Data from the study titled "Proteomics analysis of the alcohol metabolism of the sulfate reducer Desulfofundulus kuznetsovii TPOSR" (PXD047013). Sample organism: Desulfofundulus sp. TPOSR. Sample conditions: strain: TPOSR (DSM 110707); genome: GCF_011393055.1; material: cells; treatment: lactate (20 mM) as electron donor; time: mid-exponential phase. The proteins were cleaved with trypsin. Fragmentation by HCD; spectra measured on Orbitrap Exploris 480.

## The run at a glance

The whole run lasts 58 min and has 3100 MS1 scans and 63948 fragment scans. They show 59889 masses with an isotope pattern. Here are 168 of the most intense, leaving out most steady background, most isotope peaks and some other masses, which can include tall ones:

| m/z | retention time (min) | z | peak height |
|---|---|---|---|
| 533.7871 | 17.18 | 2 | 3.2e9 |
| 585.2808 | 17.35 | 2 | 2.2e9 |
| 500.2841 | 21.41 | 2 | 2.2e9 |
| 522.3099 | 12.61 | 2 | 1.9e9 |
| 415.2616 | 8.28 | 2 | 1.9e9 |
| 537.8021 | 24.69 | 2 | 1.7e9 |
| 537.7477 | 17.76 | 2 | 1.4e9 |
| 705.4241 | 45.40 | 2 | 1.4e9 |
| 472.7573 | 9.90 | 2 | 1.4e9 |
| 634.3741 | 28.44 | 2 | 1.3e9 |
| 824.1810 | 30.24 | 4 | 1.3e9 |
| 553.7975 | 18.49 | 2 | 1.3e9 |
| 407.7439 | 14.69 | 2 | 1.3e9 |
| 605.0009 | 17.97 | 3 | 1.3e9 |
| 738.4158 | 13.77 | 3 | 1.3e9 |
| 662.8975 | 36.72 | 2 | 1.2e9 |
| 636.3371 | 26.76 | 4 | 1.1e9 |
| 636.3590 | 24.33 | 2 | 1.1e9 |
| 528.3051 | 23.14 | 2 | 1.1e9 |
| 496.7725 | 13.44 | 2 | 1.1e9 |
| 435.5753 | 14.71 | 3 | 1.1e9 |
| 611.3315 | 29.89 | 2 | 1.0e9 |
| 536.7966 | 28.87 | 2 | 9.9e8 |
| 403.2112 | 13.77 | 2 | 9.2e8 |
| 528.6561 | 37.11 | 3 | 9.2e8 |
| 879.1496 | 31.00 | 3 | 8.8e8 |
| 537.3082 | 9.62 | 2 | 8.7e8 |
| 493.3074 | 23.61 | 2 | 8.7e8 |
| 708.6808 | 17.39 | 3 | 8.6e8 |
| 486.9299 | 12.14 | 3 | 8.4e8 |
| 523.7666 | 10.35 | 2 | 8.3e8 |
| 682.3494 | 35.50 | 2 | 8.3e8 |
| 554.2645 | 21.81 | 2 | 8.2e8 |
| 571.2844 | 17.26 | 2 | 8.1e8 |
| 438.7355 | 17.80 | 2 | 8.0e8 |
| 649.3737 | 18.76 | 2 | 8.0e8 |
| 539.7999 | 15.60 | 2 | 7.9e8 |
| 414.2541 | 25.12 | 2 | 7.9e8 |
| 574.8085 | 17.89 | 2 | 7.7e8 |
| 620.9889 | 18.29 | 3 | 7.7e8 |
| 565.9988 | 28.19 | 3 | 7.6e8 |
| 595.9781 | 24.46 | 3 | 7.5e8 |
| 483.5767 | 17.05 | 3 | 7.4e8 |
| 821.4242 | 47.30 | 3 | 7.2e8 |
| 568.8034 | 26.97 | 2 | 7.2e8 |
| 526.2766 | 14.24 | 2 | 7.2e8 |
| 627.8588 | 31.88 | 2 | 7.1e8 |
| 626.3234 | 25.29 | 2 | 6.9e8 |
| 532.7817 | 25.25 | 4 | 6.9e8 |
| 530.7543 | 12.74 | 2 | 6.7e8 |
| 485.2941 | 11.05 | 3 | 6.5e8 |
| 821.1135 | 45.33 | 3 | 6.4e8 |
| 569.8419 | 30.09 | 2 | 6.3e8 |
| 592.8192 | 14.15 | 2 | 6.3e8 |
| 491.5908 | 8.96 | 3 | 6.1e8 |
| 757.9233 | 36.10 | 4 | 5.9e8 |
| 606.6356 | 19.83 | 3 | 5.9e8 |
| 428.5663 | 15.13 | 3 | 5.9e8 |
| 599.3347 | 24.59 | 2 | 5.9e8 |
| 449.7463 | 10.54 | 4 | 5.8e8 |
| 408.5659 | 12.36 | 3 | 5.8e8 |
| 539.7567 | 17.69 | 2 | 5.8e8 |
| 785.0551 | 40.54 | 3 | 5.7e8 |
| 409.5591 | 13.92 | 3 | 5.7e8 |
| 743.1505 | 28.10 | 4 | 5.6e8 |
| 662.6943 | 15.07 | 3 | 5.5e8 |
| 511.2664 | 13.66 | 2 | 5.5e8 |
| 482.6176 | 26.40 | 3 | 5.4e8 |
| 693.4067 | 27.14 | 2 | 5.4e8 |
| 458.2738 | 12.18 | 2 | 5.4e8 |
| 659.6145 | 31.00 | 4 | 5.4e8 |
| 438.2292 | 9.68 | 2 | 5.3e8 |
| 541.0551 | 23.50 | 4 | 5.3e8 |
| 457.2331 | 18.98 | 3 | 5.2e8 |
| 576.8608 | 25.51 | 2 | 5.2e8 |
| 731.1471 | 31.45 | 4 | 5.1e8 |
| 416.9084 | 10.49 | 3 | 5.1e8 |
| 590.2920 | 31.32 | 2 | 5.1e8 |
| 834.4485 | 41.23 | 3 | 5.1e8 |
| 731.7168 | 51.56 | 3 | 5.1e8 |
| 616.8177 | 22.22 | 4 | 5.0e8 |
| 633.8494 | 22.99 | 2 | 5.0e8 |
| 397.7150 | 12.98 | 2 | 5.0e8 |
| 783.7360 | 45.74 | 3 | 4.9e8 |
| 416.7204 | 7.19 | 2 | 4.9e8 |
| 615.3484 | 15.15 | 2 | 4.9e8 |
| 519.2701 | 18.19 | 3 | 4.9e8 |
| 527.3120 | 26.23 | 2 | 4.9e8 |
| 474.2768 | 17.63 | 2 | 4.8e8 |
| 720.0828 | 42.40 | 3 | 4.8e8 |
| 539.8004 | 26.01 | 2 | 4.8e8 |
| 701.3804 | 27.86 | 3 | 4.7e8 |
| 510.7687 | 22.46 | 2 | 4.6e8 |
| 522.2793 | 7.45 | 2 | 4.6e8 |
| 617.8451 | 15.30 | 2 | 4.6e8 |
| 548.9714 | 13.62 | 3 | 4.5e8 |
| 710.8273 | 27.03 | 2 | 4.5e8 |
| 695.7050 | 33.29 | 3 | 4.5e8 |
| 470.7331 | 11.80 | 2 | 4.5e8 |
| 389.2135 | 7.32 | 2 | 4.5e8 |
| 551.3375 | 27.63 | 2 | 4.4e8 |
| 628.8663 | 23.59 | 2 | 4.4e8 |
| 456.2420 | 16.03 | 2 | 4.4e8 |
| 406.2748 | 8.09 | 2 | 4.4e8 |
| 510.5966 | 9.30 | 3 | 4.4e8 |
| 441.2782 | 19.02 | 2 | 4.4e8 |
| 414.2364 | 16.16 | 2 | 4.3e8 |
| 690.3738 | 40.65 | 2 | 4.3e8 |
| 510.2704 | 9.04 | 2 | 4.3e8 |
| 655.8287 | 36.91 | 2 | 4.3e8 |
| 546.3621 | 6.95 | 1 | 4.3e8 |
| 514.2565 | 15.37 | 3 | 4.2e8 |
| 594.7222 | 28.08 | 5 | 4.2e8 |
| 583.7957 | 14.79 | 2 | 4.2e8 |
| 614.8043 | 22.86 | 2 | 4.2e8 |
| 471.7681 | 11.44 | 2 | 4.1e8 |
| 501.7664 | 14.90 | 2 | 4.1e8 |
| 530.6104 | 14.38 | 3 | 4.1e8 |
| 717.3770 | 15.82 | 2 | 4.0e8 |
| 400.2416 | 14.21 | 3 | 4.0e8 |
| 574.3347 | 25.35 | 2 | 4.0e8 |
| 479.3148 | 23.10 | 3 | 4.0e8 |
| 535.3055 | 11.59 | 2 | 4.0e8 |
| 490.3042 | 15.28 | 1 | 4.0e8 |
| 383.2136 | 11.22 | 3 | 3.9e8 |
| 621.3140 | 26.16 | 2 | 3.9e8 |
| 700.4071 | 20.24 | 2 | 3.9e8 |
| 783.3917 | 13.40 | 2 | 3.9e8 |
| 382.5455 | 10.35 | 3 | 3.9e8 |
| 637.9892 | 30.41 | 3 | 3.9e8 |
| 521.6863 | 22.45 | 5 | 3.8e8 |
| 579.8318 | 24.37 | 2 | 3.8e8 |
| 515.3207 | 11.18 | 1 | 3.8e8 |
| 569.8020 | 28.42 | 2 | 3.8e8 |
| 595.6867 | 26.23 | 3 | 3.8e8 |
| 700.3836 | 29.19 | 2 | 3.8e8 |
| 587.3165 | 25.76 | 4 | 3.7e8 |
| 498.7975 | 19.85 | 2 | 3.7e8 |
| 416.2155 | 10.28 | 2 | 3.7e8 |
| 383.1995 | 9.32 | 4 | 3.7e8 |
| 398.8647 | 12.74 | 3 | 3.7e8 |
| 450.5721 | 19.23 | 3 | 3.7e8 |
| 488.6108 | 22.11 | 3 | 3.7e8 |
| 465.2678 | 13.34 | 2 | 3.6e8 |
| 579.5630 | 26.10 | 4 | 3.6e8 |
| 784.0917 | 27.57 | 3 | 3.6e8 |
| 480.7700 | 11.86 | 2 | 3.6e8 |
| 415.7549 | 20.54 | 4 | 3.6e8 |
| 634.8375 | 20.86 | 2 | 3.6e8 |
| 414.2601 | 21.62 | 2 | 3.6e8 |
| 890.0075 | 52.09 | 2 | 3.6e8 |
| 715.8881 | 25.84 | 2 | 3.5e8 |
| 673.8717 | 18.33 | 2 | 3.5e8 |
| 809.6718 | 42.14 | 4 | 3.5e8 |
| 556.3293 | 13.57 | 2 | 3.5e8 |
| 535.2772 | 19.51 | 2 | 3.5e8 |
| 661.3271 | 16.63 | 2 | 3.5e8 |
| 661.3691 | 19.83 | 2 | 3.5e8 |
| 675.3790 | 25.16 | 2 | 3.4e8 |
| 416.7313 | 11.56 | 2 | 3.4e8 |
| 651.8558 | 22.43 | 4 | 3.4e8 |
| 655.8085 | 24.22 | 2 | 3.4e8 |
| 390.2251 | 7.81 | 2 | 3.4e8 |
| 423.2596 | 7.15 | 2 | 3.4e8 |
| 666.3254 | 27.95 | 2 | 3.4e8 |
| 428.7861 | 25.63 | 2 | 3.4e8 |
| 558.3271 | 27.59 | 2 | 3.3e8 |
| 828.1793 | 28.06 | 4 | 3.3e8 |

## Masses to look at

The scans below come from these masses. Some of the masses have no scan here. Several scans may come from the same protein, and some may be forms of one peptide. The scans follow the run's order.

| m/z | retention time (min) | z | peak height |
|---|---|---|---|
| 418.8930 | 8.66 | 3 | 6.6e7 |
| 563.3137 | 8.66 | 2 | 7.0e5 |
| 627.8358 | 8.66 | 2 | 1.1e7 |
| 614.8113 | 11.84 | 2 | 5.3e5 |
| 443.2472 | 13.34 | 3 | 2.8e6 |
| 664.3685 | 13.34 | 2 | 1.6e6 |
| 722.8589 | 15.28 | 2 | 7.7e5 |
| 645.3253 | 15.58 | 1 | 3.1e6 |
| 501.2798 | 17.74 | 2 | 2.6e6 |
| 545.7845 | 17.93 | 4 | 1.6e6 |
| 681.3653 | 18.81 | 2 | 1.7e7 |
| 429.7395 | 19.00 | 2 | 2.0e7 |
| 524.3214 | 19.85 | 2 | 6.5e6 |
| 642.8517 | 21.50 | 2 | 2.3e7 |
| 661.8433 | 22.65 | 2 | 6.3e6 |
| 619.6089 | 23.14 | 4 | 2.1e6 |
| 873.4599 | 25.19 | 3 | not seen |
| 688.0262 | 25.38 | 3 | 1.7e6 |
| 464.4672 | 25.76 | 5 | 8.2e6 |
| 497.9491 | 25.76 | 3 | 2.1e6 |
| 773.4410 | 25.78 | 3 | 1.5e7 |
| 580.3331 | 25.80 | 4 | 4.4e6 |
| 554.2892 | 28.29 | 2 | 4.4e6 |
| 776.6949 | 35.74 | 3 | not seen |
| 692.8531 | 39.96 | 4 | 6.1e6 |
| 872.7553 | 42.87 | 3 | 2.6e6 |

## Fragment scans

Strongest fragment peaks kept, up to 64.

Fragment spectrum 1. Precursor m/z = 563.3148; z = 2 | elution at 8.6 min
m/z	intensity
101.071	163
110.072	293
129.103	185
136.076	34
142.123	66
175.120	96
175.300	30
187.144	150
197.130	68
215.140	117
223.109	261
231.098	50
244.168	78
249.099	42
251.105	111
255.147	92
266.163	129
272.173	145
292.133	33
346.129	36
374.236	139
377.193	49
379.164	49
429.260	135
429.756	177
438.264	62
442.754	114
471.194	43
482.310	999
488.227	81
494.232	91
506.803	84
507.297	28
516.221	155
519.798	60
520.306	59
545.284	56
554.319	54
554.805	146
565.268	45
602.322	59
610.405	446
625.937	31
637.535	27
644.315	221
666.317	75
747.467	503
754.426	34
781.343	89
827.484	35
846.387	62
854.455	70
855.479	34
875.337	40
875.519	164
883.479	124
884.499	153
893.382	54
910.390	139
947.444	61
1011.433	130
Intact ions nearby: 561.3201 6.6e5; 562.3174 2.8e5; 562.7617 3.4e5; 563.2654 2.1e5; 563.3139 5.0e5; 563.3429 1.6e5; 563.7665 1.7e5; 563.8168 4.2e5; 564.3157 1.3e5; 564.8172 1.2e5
Assignments: 175.120: y1, 272.173: y2, 482.310: y4, 610.405: y5, 747.467: y6, 374.236: y6++, 875.519: y7, 438.264: y7++, 519.798: y8++, 251.105: b2, 379.164: b3, 516.221: b4, 644.315: b5, 854.455: b7, 255.147: y2-NH3, 429.756: y7-NH3++, 223.109: a2, 488.227: a4, 554.805: p-NH3++, 266.163: HK internal, 292.133: YQ internal, 101.071: Imm-Q, 110.072: Imm-H, 136.076: Imm-Y
Shortlist:
1. SYQHKPIPR (prob. 99%)

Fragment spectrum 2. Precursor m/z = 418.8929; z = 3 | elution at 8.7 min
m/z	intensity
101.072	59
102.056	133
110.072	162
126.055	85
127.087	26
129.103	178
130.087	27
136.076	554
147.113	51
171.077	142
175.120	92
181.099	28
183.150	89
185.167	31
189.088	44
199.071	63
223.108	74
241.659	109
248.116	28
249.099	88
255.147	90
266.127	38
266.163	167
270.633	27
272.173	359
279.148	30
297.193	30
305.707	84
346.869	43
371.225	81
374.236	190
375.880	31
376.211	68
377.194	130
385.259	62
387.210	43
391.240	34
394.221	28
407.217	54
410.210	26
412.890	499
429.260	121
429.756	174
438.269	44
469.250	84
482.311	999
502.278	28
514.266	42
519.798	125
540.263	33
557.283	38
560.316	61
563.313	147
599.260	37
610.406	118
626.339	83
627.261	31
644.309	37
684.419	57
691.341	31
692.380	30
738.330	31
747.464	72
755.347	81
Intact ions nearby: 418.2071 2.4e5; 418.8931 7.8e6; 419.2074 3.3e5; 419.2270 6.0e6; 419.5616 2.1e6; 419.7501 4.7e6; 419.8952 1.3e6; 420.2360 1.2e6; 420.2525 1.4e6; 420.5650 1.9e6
Compared with scan 1, this peptide measures about 129.04 Da heavier. The two peak together, so the shorter may have broken off the longer in the ion source. Recurring here: scan 1's y1, y2, y4, y5, y6, y6++, y7++ and y8++.
Assignments: 175.120: y1, 272.173: y2, 385.259: y3, 482.311: y4, 241.659: y4++, 610.406: y5, 305.707: y5++, 747.464: y6, 374.236: y6++, 438.269: y7++, 519.798: y8++, 346.869: y8+++, 563.313: y9++, 375.880: y9+++, 255.147: y2-NH3, 297.193: y5-NH3++, 429.756: y7-NH3++, 199.071: b2-H2O, 627.261: b5-H2O, 755.347: b6-H2O, 102.056: a1, 189.088: a2, 412.890: p-H2O+++, 266.127: QH internal, 266.163: HK internal, 394.221: QHK internal, 557.283: YQHK internal, 101.072: Imm-Q, 110.072: Imm-H, 136.076: Imm-Y
Shortlist:
1. ESYQHKPIPR (prob. 99%)

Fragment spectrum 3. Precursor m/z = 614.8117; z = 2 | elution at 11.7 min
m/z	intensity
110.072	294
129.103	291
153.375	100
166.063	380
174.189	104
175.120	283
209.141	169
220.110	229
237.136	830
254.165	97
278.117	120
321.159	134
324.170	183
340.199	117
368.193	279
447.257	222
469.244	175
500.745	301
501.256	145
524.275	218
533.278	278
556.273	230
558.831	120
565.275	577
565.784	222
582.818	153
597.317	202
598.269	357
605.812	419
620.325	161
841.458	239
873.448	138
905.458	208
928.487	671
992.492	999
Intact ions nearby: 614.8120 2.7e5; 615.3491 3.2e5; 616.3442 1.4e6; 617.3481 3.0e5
Assignments: 175.120: y1, 620.325: y6, 905.458: y9, 992.492: y10, 565.275: y11++, 237.136: b2, 324.170: b3, 841.458: y9-CH4SO, 928.487: y10-CH4SO, 533.278: y11-CH4SO++, 556.273: y11-H2O++, 209.141: a2, 582.818: p-CH4SO++, 605.812: p-H2O++, 110.072: Imm-H
Shortlist:
1. VHSGIDM[Oxidation]GAGIR (prob. 90%)

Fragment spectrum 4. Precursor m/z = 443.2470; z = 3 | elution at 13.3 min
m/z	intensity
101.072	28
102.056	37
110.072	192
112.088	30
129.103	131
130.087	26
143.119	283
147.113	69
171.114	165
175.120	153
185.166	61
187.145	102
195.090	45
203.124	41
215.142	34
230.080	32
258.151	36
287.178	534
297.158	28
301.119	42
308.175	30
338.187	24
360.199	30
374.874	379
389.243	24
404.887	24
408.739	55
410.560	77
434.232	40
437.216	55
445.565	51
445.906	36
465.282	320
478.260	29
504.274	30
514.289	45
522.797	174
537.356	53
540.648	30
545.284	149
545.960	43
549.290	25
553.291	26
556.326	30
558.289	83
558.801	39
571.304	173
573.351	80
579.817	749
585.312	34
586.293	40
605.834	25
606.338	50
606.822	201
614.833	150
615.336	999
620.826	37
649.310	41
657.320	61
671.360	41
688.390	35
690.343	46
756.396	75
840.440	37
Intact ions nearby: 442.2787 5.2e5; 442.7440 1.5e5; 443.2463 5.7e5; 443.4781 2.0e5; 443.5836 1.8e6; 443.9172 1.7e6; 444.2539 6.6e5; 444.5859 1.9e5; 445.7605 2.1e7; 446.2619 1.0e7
Assignments: 147.113: y1, 389.243: y3, 504.274: y4, 690.343: y6, 558.289: y10++, 614.833: y11++, 537.356: b5, 129.103: y1-H2O, 130.087: y1-NH3, 258.151: y2-H2O, 549.290: y10-H2O++, 605.834: y11-H2O++, 185.166: a2, 102.056: Imm-E, 112.088: Imm-R-NH3
Shortlist:
1. VIRPATGEDLEK (prob. 90%)

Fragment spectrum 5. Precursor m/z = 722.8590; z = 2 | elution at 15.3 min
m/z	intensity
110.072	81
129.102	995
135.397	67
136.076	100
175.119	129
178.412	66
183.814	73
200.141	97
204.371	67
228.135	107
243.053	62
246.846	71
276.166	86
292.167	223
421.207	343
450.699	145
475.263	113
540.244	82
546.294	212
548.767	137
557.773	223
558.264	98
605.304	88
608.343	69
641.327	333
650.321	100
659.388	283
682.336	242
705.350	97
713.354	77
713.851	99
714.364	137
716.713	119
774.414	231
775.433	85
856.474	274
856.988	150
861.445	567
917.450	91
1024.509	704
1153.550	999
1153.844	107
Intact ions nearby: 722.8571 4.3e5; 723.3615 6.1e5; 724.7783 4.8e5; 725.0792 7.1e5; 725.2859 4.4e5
Assignments: 175.119: y1, 276.166: y2, 475.263: y4, 546.294: y5, 659.388: y6, 774.414: y7, 861.445: y8, 1024.509: y9, 1153.550: y10, 641.327: y11++, 292.167: b2, 421.207: b3, 713.851: p-H2O++, 136.076: Imm-Y
Shortlist:
1. YKEYSDLAAQTR (prob. 99%)

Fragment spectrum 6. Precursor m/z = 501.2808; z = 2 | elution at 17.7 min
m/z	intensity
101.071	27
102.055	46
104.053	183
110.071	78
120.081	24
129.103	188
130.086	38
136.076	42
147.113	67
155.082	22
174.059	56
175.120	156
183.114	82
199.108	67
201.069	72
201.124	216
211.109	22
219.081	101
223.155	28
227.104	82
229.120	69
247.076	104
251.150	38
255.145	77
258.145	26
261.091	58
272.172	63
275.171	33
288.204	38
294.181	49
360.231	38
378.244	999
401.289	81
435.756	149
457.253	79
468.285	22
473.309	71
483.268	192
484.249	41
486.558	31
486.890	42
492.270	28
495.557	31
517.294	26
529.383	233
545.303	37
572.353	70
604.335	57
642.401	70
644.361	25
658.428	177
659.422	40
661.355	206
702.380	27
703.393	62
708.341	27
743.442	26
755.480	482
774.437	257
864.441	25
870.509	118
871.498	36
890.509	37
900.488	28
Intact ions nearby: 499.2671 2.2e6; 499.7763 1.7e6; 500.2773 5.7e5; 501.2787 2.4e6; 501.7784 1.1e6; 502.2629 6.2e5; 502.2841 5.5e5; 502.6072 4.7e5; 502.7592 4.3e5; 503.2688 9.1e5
Assignments: 175.120: y1, 288.204: y2, 401.289: y3, 529.383: y4, 658.428: y5, 755.480: y6, 378.244: y6++, 870.509: y7, 435.756: y7++, 247.076: b2, 219.081: a2, 492.270: p-H2O++, 199.108: PE-CO internal, 227.104: PE internal, 258.145: EK internal, 468.285: PEKI internal, 102.055: Imm-E, 104.053: Imm-M
Shortlist:
1. MDPEKIIR (prob. 99%)

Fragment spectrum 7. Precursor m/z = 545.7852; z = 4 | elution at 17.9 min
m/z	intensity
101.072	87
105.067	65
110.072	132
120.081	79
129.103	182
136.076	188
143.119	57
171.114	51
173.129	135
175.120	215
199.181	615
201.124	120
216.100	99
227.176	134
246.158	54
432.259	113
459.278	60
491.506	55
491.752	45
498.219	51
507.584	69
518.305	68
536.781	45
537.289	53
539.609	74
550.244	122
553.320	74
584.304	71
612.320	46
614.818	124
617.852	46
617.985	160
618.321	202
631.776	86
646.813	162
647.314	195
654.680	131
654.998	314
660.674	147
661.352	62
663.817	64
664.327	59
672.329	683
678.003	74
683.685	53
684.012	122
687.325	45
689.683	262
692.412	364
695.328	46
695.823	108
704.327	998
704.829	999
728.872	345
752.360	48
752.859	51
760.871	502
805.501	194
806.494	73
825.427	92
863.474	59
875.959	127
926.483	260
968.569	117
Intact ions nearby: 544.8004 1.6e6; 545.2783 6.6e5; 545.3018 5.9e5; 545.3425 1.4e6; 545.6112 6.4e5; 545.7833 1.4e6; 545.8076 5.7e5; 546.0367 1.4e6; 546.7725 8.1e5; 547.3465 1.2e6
Assignments: 175.120: y1, 432.259: y3, 692.412: y5, 805.501: y6, 968.569: y7, 553.320: y8++, 825.427: y13++, 875.959: y14++, 584.304: y14+++, 926.483: y15++, 617.985: y15+++, 660.674: y16+++, 689.683: y17+++, 201.124: b2, 618.321: b6, 173.129: a2, 101.072: Imm-Q, 110.072: Imm-H, 120.081: Imm-F, 136.076: Imm-Y
Shortlist:
1. LSQTTSGRDEHYIFLKER (prob. 99%)

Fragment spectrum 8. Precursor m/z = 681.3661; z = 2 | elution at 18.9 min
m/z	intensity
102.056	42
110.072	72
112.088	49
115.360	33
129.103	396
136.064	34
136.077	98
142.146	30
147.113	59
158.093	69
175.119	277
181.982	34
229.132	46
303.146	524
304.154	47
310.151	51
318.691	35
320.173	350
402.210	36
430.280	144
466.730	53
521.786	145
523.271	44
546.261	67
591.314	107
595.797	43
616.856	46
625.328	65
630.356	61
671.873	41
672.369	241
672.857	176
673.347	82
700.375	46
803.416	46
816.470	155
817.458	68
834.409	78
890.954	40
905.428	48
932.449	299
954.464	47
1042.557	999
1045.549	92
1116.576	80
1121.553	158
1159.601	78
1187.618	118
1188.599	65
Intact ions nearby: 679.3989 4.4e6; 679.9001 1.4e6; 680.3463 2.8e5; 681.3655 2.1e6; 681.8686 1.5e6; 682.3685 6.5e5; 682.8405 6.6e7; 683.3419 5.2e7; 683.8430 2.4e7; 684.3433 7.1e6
Assignments: 175.119: y1, 430.280: y4, 630.356: y6, 816.470: y8, 1042.557: y10, 521.786: y10++, 320.173: b2, 546.261: b4, 803.416: b7, 402.210: b7++, 932.449: b8, 466.730: b8++, 1045.549: b9, 523.271: b9++, 1116.576: b10, 1187.618: b11, 158.093: y1-NH3, 229.132: y2-NH3, 591.314: y11-NH3++, 303.146: b2-NH3, 672.369: p-H2O++, 672.857: p-NH3++, 102.056: Imm-E, 112.088: Imm-R-NH3, 136.077: Imm-Y
Shortlist:
1. YRPESVAEIAAR (prob. 99%)

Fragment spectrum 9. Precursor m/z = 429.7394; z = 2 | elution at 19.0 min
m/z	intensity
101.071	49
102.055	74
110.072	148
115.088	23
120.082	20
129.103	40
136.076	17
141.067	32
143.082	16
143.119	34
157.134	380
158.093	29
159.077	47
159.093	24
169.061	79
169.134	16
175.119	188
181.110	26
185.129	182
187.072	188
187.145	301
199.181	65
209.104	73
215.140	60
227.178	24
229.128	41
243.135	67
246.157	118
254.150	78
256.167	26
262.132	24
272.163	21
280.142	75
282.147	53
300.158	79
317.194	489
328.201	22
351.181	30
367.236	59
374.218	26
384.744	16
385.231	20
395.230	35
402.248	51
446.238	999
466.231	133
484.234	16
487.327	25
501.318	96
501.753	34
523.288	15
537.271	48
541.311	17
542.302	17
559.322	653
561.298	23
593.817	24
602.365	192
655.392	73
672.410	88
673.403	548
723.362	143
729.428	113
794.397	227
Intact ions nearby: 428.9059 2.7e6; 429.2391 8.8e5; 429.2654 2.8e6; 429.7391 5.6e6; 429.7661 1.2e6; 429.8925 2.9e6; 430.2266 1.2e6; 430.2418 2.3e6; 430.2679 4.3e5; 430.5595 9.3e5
Assignments: 175.119: y1, 246.157: y2, 317.194: y3, 446.238: y4, 559.322: y5, 672.410: y6, 729.428: y7, 187.072: b2, 300.158: b3, 158.093: y1-NH3, 229.128: y2-NH3, 541.311: y5-H2O, 169.061: b2-H2O, 282.147: b3-H2O, 395.230: b4-H2O, 102.055: a1, 159.077: a2, 272.163: a3, 115.088: AA-CO internal, 143.082: AA internal, 199.181: LL-CO internal, 215.140: LE-CO internal, 227.178: LL internal, 243.135: LE internal
Shortlist:
1. EGLLEAAR (prob. 99%)

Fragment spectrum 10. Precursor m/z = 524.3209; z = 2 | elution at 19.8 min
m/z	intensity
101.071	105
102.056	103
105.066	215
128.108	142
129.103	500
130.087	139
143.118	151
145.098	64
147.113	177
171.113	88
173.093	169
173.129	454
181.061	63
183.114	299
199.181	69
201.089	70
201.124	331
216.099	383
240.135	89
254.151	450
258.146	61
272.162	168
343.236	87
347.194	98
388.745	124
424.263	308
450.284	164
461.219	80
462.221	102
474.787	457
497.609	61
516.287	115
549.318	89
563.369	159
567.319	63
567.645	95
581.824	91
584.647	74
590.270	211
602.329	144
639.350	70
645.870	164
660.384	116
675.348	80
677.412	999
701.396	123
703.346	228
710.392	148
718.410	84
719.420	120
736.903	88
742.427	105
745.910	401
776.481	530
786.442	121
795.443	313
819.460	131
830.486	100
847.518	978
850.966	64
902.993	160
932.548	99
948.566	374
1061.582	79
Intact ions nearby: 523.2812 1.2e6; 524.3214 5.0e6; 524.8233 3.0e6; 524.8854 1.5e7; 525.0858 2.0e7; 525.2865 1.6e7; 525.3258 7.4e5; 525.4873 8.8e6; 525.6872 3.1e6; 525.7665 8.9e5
Assignments: 147.113: y1, 450.284: y3, 563.369: y4, 677.412: y5, 776.481: y6, 388.745: y6++, 847.518: y7, 424.263: y7++, 948.566: y8, 474.787: y8++, 201.124: b2, 272.162: b3, 129.103: y1-H2O, 130.087: y1-NH3, 660.384: y5-NH3, 830.486: y7-NH3, 183.114: b2-H2O, 254.151: b3-H2O, 173.129: a2, 143.118: AV-CO internal, 145.098: TA-CO internal, 171.113: AV internal, 173.093: TA internal
Shortlist:
1. VTAVNIFRK (prob. 99%)

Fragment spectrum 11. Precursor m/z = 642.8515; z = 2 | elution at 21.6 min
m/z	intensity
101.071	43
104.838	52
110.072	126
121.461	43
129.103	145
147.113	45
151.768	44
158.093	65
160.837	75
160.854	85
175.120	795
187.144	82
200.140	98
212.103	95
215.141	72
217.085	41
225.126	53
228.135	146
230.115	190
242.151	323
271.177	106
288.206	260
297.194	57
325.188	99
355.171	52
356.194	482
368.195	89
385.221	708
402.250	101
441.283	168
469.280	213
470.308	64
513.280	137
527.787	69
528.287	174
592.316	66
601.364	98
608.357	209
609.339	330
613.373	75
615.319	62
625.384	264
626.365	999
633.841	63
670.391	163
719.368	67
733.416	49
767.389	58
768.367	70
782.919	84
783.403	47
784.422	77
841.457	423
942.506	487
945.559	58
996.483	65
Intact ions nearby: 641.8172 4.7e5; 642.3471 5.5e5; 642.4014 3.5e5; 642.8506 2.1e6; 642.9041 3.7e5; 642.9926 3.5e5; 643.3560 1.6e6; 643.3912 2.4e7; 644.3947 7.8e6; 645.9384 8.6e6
Assignments: 175.120: y1, 288.206: y2, 613.373: y5, 670.391: y6, 784.422: y7, 841.457: y8, 942.506: y9, 230.115: b3, 615.319: b7, 158.093: y1-NH3, 271.177: y2-NH3, 212.103: b3-H2O, 325.188: b4-H2O, 101.071: a2, 633.841: p-H2O++
Shortlist:
1. GATLTGNGPEVLR (prob. 99%)

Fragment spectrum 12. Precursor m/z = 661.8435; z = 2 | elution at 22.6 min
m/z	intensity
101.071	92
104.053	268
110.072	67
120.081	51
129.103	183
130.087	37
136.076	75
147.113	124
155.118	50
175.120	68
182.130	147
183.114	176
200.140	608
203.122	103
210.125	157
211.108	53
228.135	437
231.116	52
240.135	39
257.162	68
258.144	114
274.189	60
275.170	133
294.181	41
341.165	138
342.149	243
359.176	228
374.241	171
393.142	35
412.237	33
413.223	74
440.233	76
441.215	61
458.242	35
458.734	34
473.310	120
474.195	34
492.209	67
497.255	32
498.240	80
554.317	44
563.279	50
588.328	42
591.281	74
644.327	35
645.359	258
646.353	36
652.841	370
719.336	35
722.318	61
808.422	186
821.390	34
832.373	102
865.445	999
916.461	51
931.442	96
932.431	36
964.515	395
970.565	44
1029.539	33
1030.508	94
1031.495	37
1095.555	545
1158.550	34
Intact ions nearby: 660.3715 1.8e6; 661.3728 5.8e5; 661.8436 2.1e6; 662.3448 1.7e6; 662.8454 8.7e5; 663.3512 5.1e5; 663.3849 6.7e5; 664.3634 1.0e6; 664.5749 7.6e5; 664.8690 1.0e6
Assignments: 147.113: y1, 275.170: y2, 374.241: y3, 473.310: y4, 645.359: y6, 808.422: y7, 865.445: y8, 964.515: y9, 1095.555: y10, 228.135: b2, 359.176: b3, 458.242: b4, 129.103: y1-H2O, 130.087: y1-NH3, 257.162: y2-H2O, 258.144: y2-NH3, 210.125: b2-H2O, 211.108: b2-NH3, 341.165: b3-H2O, 342.149: b3-NH3, 440.233: b4-H2O, 441.215: b4-NH3, 497.255: b5-H2O, 498.240: b5-NH3, 832.373: b8-H2O, 931.442: b9-H2O, 932.431: b9-NH3, 1030.508: b10-H2O, 1031.495: b10-NH3, 101.071: a1, 200.140: a2, 652.841: p-H2O++, 203.122: VM-CO internal, 231.116: VM internal, 393.142: GYGD internal, 104.053: Imm-M, 136.076: Imm-Y
Shortlist:
1. QVMVGYGDVVQK (prob. 99%)

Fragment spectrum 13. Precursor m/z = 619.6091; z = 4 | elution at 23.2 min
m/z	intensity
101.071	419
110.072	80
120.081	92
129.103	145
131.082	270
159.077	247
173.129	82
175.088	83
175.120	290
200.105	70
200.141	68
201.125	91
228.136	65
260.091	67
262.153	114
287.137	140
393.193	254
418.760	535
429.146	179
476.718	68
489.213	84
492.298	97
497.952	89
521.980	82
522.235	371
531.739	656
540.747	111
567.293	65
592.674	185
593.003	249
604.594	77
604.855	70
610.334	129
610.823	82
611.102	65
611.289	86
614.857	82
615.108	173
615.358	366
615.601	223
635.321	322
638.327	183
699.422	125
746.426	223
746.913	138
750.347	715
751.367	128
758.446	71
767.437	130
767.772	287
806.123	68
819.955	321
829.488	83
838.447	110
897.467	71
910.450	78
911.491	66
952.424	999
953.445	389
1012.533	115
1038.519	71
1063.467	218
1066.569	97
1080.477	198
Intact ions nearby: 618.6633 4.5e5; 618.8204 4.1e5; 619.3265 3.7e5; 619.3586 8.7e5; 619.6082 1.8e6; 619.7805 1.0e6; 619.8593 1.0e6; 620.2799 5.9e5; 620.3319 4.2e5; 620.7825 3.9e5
Assignments: 175.120: y1, 699.422: y6, 911.491: y8, 746.426: y13++, 497.952: y13+++, 819.955: y14++, 418.760: b7++, 492.298: b8++, 521.980: b13+++, 592.674: b15+++, 767.437: b20+++, 287.137: y2-NH3, 614.857: p-H2O++++, 615.108: p-NH3++++, 120.081: Imm-F, 615.358: p-NH3++++ M+1, 767.772: b20+++ M+1
Shortlist:
1. RVRPLVDFPVVERPDAVKPER isolated at M+1 (prob. 50%)
2. something unlisted (prob. 50%)

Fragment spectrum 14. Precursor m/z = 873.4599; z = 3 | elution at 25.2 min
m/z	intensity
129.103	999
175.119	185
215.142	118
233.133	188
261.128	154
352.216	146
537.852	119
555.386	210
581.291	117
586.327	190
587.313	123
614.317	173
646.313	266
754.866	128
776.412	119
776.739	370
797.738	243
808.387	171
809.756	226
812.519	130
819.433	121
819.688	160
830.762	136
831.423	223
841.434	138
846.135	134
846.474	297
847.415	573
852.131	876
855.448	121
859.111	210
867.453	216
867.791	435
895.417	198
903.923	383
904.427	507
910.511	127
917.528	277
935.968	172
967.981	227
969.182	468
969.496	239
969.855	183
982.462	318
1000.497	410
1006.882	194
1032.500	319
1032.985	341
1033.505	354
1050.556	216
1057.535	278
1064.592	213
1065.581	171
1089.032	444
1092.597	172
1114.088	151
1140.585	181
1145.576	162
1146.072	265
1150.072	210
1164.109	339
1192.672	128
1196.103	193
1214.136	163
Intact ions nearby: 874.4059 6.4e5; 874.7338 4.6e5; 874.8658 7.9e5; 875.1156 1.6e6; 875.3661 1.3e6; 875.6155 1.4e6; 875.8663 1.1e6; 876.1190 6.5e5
Assignments: 175.119: y1, 352.216: y6++, 646.313: y10++, 903.923: y15++, 967.981: y16++, 1032.500: y17++, 1089.032: y18++, 1145.576: y19++, 1196.103: y20++, 797.738: y20+++, 830.762: y21+++, 555.386: b5, 812.519: b7, 819.433: b14++, 614.317: y10-CH4SO++, 895.417: y15-NH3++, 935.968: y16-CH4SO++, 1000.497: y17-CH4SO++, 1164.109: y20-CH4SO++, 852.131: p-CH4SO+++, 867.453: p-H2O+++, 867.791: p-NH3+++, 904.427: y15++ M+1, 1146.072: y19++ M+1
Shortlist:
1. KVTLIEKGELTDYM[Oxidation]YDRLTASR (prob. 90%)

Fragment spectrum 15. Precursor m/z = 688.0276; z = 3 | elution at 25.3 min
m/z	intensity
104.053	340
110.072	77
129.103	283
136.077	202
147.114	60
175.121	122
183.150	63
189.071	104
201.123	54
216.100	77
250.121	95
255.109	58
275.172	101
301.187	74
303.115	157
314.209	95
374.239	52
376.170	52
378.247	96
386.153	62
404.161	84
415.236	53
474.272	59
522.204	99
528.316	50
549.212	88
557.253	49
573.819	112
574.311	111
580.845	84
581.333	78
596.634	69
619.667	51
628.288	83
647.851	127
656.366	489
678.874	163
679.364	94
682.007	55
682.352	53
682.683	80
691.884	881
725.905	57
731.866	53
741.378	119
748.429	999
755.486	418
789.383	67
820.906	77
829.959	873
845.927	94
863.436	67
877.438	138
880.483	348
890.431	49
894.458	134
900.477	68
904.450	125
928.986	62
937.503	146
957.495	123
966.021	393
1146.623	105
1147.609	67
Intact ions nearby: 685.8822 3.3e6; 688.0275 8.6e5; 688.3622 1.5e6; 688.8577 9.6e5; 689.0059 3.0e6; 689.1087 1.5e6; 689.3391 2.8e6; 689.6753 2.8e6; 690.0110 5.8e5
Relative to scan 6, this peptide measures about 1060.51 Da heavier. Shared peaks include scan 6's y1, y6 and y6++. Shifted by that mass, divided by the ion's charge: scan 6's y7++ to 966.021 (y17++ here).
Assignments: 175.121: y1, 755.486: y6, 378.247: y6++, 656.366: y11++, 691.884: y12++, 748.429: y13++, 829.959: y14++, 880.483: y15++, 937.503: y16++, 966.021: y17++, 189.071: b2, 303.115: b3, 404.161: b4, 647.851: y11-NH3++, 928.986: y16-NH3++, 957.495: y17-NH3++, 386.153: b4-H2O, 549.212: b5-H2O, 376.170: a4, 682.352: p-NH3+++, 216.100: NT internal, 557.253: PGRMD internal, 104.053: Imm-M, 136.077: Imm-Y, 682.683: p-NH3+++ M+1
Shortlist:
1. MGNTYIAPGRMDPEKIIR (prob. 99%)

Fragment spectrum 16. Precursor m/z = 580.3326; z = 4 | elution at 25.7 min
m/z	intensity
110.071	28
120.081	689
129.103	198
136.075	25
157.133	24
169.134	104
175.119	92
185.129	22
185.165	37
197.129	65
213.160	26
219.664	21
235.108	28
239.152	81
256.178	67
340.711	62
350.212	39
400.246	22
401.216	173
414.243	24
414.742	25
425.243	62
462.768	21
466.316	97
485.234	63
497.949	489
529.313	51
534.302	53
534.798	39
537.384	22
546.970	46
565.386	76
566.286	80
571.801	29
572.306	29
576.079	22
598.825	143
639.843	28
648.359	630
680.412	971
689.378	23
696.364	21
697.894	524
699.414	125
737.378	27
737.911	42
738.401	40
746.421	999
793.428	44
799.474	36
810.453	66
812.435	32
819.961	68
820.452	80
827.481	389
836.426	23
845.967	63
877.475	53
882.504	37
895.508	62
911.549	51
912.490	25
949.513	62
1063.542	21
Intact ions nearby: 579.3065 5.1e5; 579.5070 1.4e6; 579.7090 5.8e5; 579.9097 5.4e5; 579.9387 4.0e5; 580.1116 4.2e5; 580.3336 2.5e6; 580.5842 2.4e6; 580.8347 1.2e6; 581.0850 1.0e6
Assignments: 175.119: y1, 401.216: y3, 529.313: y4, 699.414: y6, 350.212: y6++, 534.302: y9++, 598.825: y10++, 648.359: y11++, 697.894: y12++, 746.421: y13++, 497.949: y13+++, 819.961: y14++, 546.970: y14+++, 877.475: y15++, 256.178: b2, 466.316: b4, 565.386: b5, 680.412: b6, 340.711: b6++, 827.481: b7, 414.243: b7++, 462.768: b8++, 810.453: b14++, 845.967: b15++, 895.508: b16++, 639.843: y11-NH3++, 689.378: y12-NH3++, 737.911: y13-NH3++, 239.152: b2-NH3, 576.079: p-NH3++++, 169.134: PV-CO internal, 185.165: LV-CO internal, 197.129: PV internal, 213.160: LV internal, 425.243: PLVD internal, 572.306: PLVDF internal, 120.081: Imm-F, 414.742: b7++ M+1
Shortlist:
1. VRPLVDFPVVERPDAVKPER (prob. 99%)

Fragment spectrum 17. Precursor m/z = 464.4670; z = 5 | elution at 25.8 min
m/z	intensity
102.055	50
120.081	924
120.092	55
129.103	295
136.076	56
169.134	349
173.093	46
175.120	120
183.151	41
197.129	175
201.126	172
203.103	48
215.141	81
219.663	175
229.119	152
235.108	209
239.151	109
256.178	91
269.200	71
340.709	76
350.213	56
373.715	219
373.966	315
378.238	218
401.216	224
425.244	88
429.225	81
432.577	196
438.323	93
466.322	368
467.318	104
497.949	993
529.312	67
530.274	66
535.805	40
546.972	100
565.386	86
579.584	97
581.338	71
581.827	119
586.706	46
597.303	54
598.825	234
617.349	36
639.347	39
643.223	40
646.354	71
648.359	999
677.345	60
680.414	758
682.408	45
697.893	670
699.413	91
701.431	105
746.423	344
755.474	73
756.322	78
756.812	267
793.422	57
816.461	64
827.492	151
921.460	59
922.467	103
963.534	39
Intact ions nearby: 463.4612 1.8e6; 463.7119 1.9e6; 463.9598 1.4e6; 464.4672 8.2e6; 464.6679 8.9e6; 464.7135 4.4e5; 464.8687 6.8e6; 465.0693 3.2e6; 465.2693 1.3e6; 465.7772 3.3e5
The same neutral mass as scan 16, at another charge and at about the same time. Shared peaks include that scan's y6, y6++, y10++, y11++, y12++, y13++, y13+++ and y14+++.
Assignments: 175.120: y1, 401.216: y3, 529.312: y4, 699.413: y6, 350.213: y6++, 598.825: y10++, 648.359: y11++, 432.577: y11+++, 697.893: y12++, 746.423: y13++, 497.949: y13+++, 546.972: y14+++, 256.178: b2, 466.322: b4, 565.386: b5, 680.414: b6, 340.709: b6++, 827.492: b7, 639.347: y11-H2O++, 239.151: b2-NH3, 120.081: b2-NH3++, 617.349: b11-H2O++, 438.323: a4, 169.134: PV-CO internal, 197.129: PV internal, 201.126: VE-CO internal, 229.119: VE internal, 425.244: PLVD internal, 102.055: Imm-E
Shortlist:
1. VRPLVDFPVVERPDAVKPER (prob. 99%)

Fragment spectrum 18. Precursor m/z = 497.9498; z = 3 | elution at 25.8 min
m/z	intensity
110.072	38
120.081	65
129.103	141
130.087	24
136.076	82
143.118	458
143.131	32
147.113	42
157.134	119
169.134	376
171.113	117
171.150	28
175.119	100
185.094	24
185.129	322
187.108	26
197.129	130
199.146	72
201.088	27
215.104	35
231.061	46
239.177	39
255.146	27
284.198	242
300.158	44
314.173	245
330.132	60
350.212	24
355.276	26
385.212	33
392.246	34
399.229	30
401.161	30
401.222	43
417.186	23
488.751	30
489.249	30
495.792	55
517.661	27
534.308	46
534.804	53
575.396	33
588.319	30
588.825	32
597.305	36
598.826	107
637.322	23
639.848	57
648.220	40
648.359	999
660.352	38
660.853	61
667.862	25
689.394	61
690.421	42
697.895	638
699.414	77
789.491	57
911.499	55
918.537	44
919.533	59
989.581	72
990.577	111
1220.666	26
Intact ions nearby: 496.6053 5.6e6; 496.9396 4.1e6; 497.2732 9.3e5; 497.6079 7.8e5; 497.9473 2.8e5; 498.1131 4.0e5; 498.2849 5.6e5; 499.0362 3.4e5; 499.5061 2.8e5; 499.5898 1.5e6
Against scan 17, this peptide measures about 826.47 Da lighter. The two peak together, so the shorter may have broken off the longer in the ion source. The peaks in common include scan 17's y1, y6, y6++, y10++, y11++ and y12++.
Assignments: 175.119: y1, 699.414: y6, 350.212: y6++, 911.499: y8, 534.308: y9++, 598.826: y10++, 648.359: y11++, 697.895: y12++, 197.129: b2, 639.848: y11-NH3++, 169.134: a2, 143.118: AV-CO internal, 171.113: AV internal, 171.150: VV-CO internal, 199.146: VV internal
Shortlist:
1. PVVERPDAVKPER (prob. 99%)

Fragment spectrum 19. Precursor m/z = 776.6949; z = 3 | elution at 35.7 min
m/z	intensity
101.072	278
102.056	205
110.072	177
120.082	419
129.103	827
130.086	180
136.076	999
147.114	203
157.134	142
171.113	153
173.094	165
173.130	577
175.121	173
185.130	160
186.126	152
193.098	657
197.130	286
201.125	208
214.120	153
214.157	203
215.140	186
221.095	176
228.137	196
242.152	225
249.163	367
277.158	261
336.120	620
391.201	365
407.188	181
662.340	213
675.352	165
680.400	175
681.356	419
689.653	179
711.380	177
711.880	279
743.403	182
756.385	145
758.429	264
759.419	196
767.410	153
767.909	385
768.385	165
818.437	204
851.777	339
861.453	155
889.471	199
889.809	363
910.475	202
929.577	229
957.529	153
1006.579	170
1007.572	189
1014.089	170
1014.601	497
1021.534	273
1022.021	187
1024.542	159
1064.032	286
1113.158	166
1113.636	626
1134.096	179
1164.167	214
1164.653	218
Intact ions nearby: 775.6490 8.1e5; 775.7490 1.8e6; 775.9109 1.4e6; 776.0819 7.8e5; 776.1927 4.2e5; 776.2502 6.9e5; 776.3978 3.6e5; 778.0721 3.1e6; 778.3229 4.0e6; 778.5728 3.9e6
Assignments: none made
Shortlist: no peptide assigned

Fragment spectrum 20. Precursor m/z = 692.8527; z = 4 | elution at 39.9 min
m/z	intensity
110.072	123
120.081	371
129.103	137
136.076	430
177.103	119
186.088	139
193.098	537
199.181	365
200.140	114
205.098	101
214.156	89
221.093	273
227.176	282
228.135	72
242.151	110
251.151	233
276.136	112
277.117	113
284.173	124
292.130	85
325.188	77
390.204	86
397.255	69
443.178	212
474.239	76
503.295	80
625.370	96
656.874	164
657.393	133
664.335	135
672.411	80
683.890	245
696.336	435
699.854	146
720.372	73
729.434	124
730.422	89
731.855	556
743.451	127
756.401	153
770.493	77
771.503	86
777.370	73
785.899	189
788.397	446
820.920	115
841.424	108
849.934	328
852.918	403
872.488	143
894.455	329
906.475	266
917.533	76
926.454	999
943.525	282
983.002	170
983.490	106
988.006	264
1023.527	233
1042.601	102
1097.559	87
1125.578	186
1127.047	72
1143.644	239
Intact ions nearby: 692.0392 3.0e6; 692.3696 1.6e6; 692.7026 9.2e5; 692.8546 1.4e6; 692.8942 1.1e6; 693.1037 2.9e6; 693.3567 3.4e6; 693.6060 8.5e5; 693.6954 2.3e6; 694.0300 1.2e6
Assignments: 284.173: y2, 397.255: y3, 625.370: y5, 720.372: y12++, 785.899: y13++, 849.934: y14++, 906.475: y15++, 988.006: y16++, 1023.527: y17++, 1125.578: y19++, 788.397: y20+++, 221.093: b2, 292.130: b3, 129.103: y1-H2O, 841.424: y14-NH3++, 777.370: b8-NH3, 193.098: a2, 276.136: GFA internal, 110.072: Imm-H, 120.081: Imm-F, 136.076: Imm-Y
Shortlist:
1. GYANLGFAYLQMEK[Formyl]TDEAIEVLHK (prob. 60%)
2. GYANLGFAYLQMEKT[Formyl]DEAIEVLHK (prob. 25%)
3. something unlisted (prob. 15%)
The site of the modification is ambiguous.

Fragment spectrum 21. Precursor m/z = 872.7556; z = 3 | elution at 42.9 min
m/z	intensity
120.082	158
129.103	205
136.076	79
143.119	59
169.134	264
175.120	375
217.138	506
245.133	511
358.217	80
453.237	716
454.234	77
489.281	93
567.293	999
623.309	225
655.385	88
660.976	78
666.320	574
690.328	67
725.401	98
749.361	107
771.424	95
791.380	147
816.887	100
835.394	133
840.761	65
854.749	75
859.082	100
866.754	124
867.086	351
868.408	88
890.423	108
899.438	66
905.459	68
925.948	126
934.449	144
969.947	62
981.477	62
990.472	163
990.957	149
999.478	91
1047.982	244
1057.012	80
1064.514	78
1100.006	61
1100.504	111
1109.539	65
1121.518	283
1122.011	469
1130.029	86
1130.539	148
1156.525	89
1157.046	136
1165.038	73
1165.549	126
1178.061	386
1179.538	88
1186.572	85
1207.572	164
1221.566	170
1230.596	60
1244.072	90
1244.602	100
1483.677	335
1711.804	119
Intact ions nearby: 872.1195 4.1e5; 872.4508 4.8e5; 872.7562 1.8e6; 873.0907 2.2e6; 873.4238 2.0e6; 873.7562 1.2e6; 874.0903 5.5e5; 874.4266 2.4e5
Assignments: 175.120: y1, 489.281: y4, 905.459: y7, 453.237: y7++, 567.293: y9++, 690.328: y11++, 1130.029: y18++, 1186.572: y19++, 791.380: y19+++, 245.133: b2, 358.217: b3, 749.361: b6, 1483.677: b12, 1711.804: b14, 934.449: b15++, 1064.514: b17++, 1121.518: b18++, 1165.038: b19++, 1221.566: b20++, 1230.596: y10-H2O, 816.887: y13-NH3++, 890.423: y14-NH3++, 990.472: y16-NH3++, 1047.982: y17-NH3++, 1178.061: y19-NH3++, 925.948: b15-NH3++, 990.957: b16-H2O++, 1156.525: b19-NH3++, 217.138: a2, 866.754: p-H2O+++, 867.086: p-NH3+++, 120.082: Imm-F, 1122.011: b18++ M+1, 1130.539: y18++ M+1, 1165.549: b19++ M+1
Shortlist:
1. LMLFDEAFNRMDIDRMENSLR (prob. 99%)

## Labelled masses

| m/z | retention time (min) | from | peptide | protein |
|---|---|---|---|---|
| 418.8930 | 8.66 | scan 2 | ESYQHKPIPR | TldD protein (A0A1M6GHM3) |
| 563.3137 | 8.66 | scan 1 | SYQHKPIPR | TldD protein (A0A1M6GHM3) |
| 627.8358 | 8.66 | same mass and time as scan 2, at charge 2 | ESYQHKPIPR | TldD protein (A0A1M6GHM3) |
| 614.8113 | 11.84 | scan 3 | VHSGIDM[Oxidation]GAGIR | TldD protein (A0A1M6GHM3) |
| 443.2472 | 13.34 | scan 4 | VIRPATGEDLEK | Cell fate regulator YaaT, PSP1 superfamily (Controls sporulation, competence, biofilm development) (A0A1M6HUS9) |
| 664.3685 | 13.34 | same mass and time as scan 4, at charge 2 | VIRPATGEDLEK | Cell fate regulator YaaT, PSP1 superfamily (Controls sporulation, competence, biofilm development) (A0A1M6HUS9) |
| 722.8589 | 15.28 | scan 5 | YKEYSDLAAQTR | Uncharacterized protein YPO0396 (A0A1M6INZ1) |
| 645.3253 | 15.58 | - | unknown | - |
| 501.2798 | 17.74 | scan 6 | MDPEKIIR | TldD protein (A0A1M6GHM3) |
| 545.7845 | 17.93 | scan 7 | LSQTTSGRDEHYIFLKER | Uncharacterized protein YPO0396 (A0A1M6INZ1) |
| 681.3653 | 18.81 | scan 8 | YRPESVAEIAAR | TldD protein (A0A1M6GHM3) |
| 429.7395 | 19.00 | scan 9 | EGLLEAAR | TldD protein (A0A1M6GHM3) |
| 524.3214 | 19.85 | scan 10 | VTAVNIFRK | Cell fate regulator YaaT, PSP1 superfamily (Controls sporulation, competence, biofilm development) (A0A1M6HUS9) |
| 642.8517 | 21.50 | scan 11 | GATLTGNGPEVLR | TldD protein (A0A1M6GHM3) |
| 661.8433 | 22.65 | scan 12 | QVMVGYGDVVQK | TldD protein (A0A1M6GHM3) |
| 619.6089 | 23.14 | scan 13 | RVRPLVDFPVVERPDAVKPER isolated at M+1 (uncertain) | TldD protein (A0A1M6GHM3), if the peptide is right |
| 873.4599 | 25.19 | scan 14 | KVTLIEKGELTDYM[Oxidation]YDRLTASR | TldD protein (A0A1M6GHM3) |
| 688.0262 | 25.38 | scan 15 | MGNTYIAPGRMDPEKIIR | TldD protein (A0A1M6GHM3) |
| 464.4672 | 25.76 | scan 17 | VRPLVDFPVVERPDAVKPER | TldD protein (A0A1M6GHM3) |
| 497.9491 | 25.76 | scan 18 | PVVERPDAVKPER | TldD protein (A0A1M6GHM3) |
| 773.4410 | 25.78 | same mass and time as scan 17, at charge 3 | VRPLVDFPVVERPDAVKPER | TldD protein (A0A1M6GHM3) |
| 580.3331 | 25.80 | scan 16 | VRPLVDFPVVERPDAVKPER | TldD protein (A0A1M6GHM3) |
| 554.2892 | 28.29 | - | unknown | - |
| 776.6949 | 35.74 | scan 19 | unknown | - |
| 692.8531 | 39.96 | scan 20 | GYANLGFAYLQMEK[Formyl]TDEAIEVLHK (site uncertain) | Tetratricopeptide repeat-containing protein (A0A1M6DA09) |
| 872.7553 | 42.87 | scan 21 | LMLFDEAFNRMDIDRMENSLR | Uncharacterized protein YPO0396 (A0A1M6INZ1) |

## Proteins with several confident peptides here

- Scans 1, 2, 3, 6, 8, 9, 11, 12, 14, 15, 16, 17 and 18: 12 peptides of TldD protein (SAMN02745219_01738, A0A1M6GHM3, Desulfofundulus thermosubterraneus). These scans cover residues 44-55, 73-80, 100-119, 141-152, 203-214, 302-323, 335-362 and 406-418 of its 472 residues. Scan 13 may belong here too.
- Scans 4 and 10: 2 peptides of Cell fate regulator YaaT, PSP1 superfamily (Controls sporulation, competence, biofilm development) (SAMN02745219_02108, A0A1M6HUS9, Desulfofundulus thermosubterraneus). These scans cover residues 64-75 and 236-244 of its 308 residues.
- Scans 5, 7 and 21: 3 peptides of Uncharacterized protein YPO0396 (SAMN02745219_02383, A0A1M6INZ1, Desulfofundulus thermosubterraneus). These scans cover residues 228-239, 674-691 and 1045-1065 of its 1128 residues.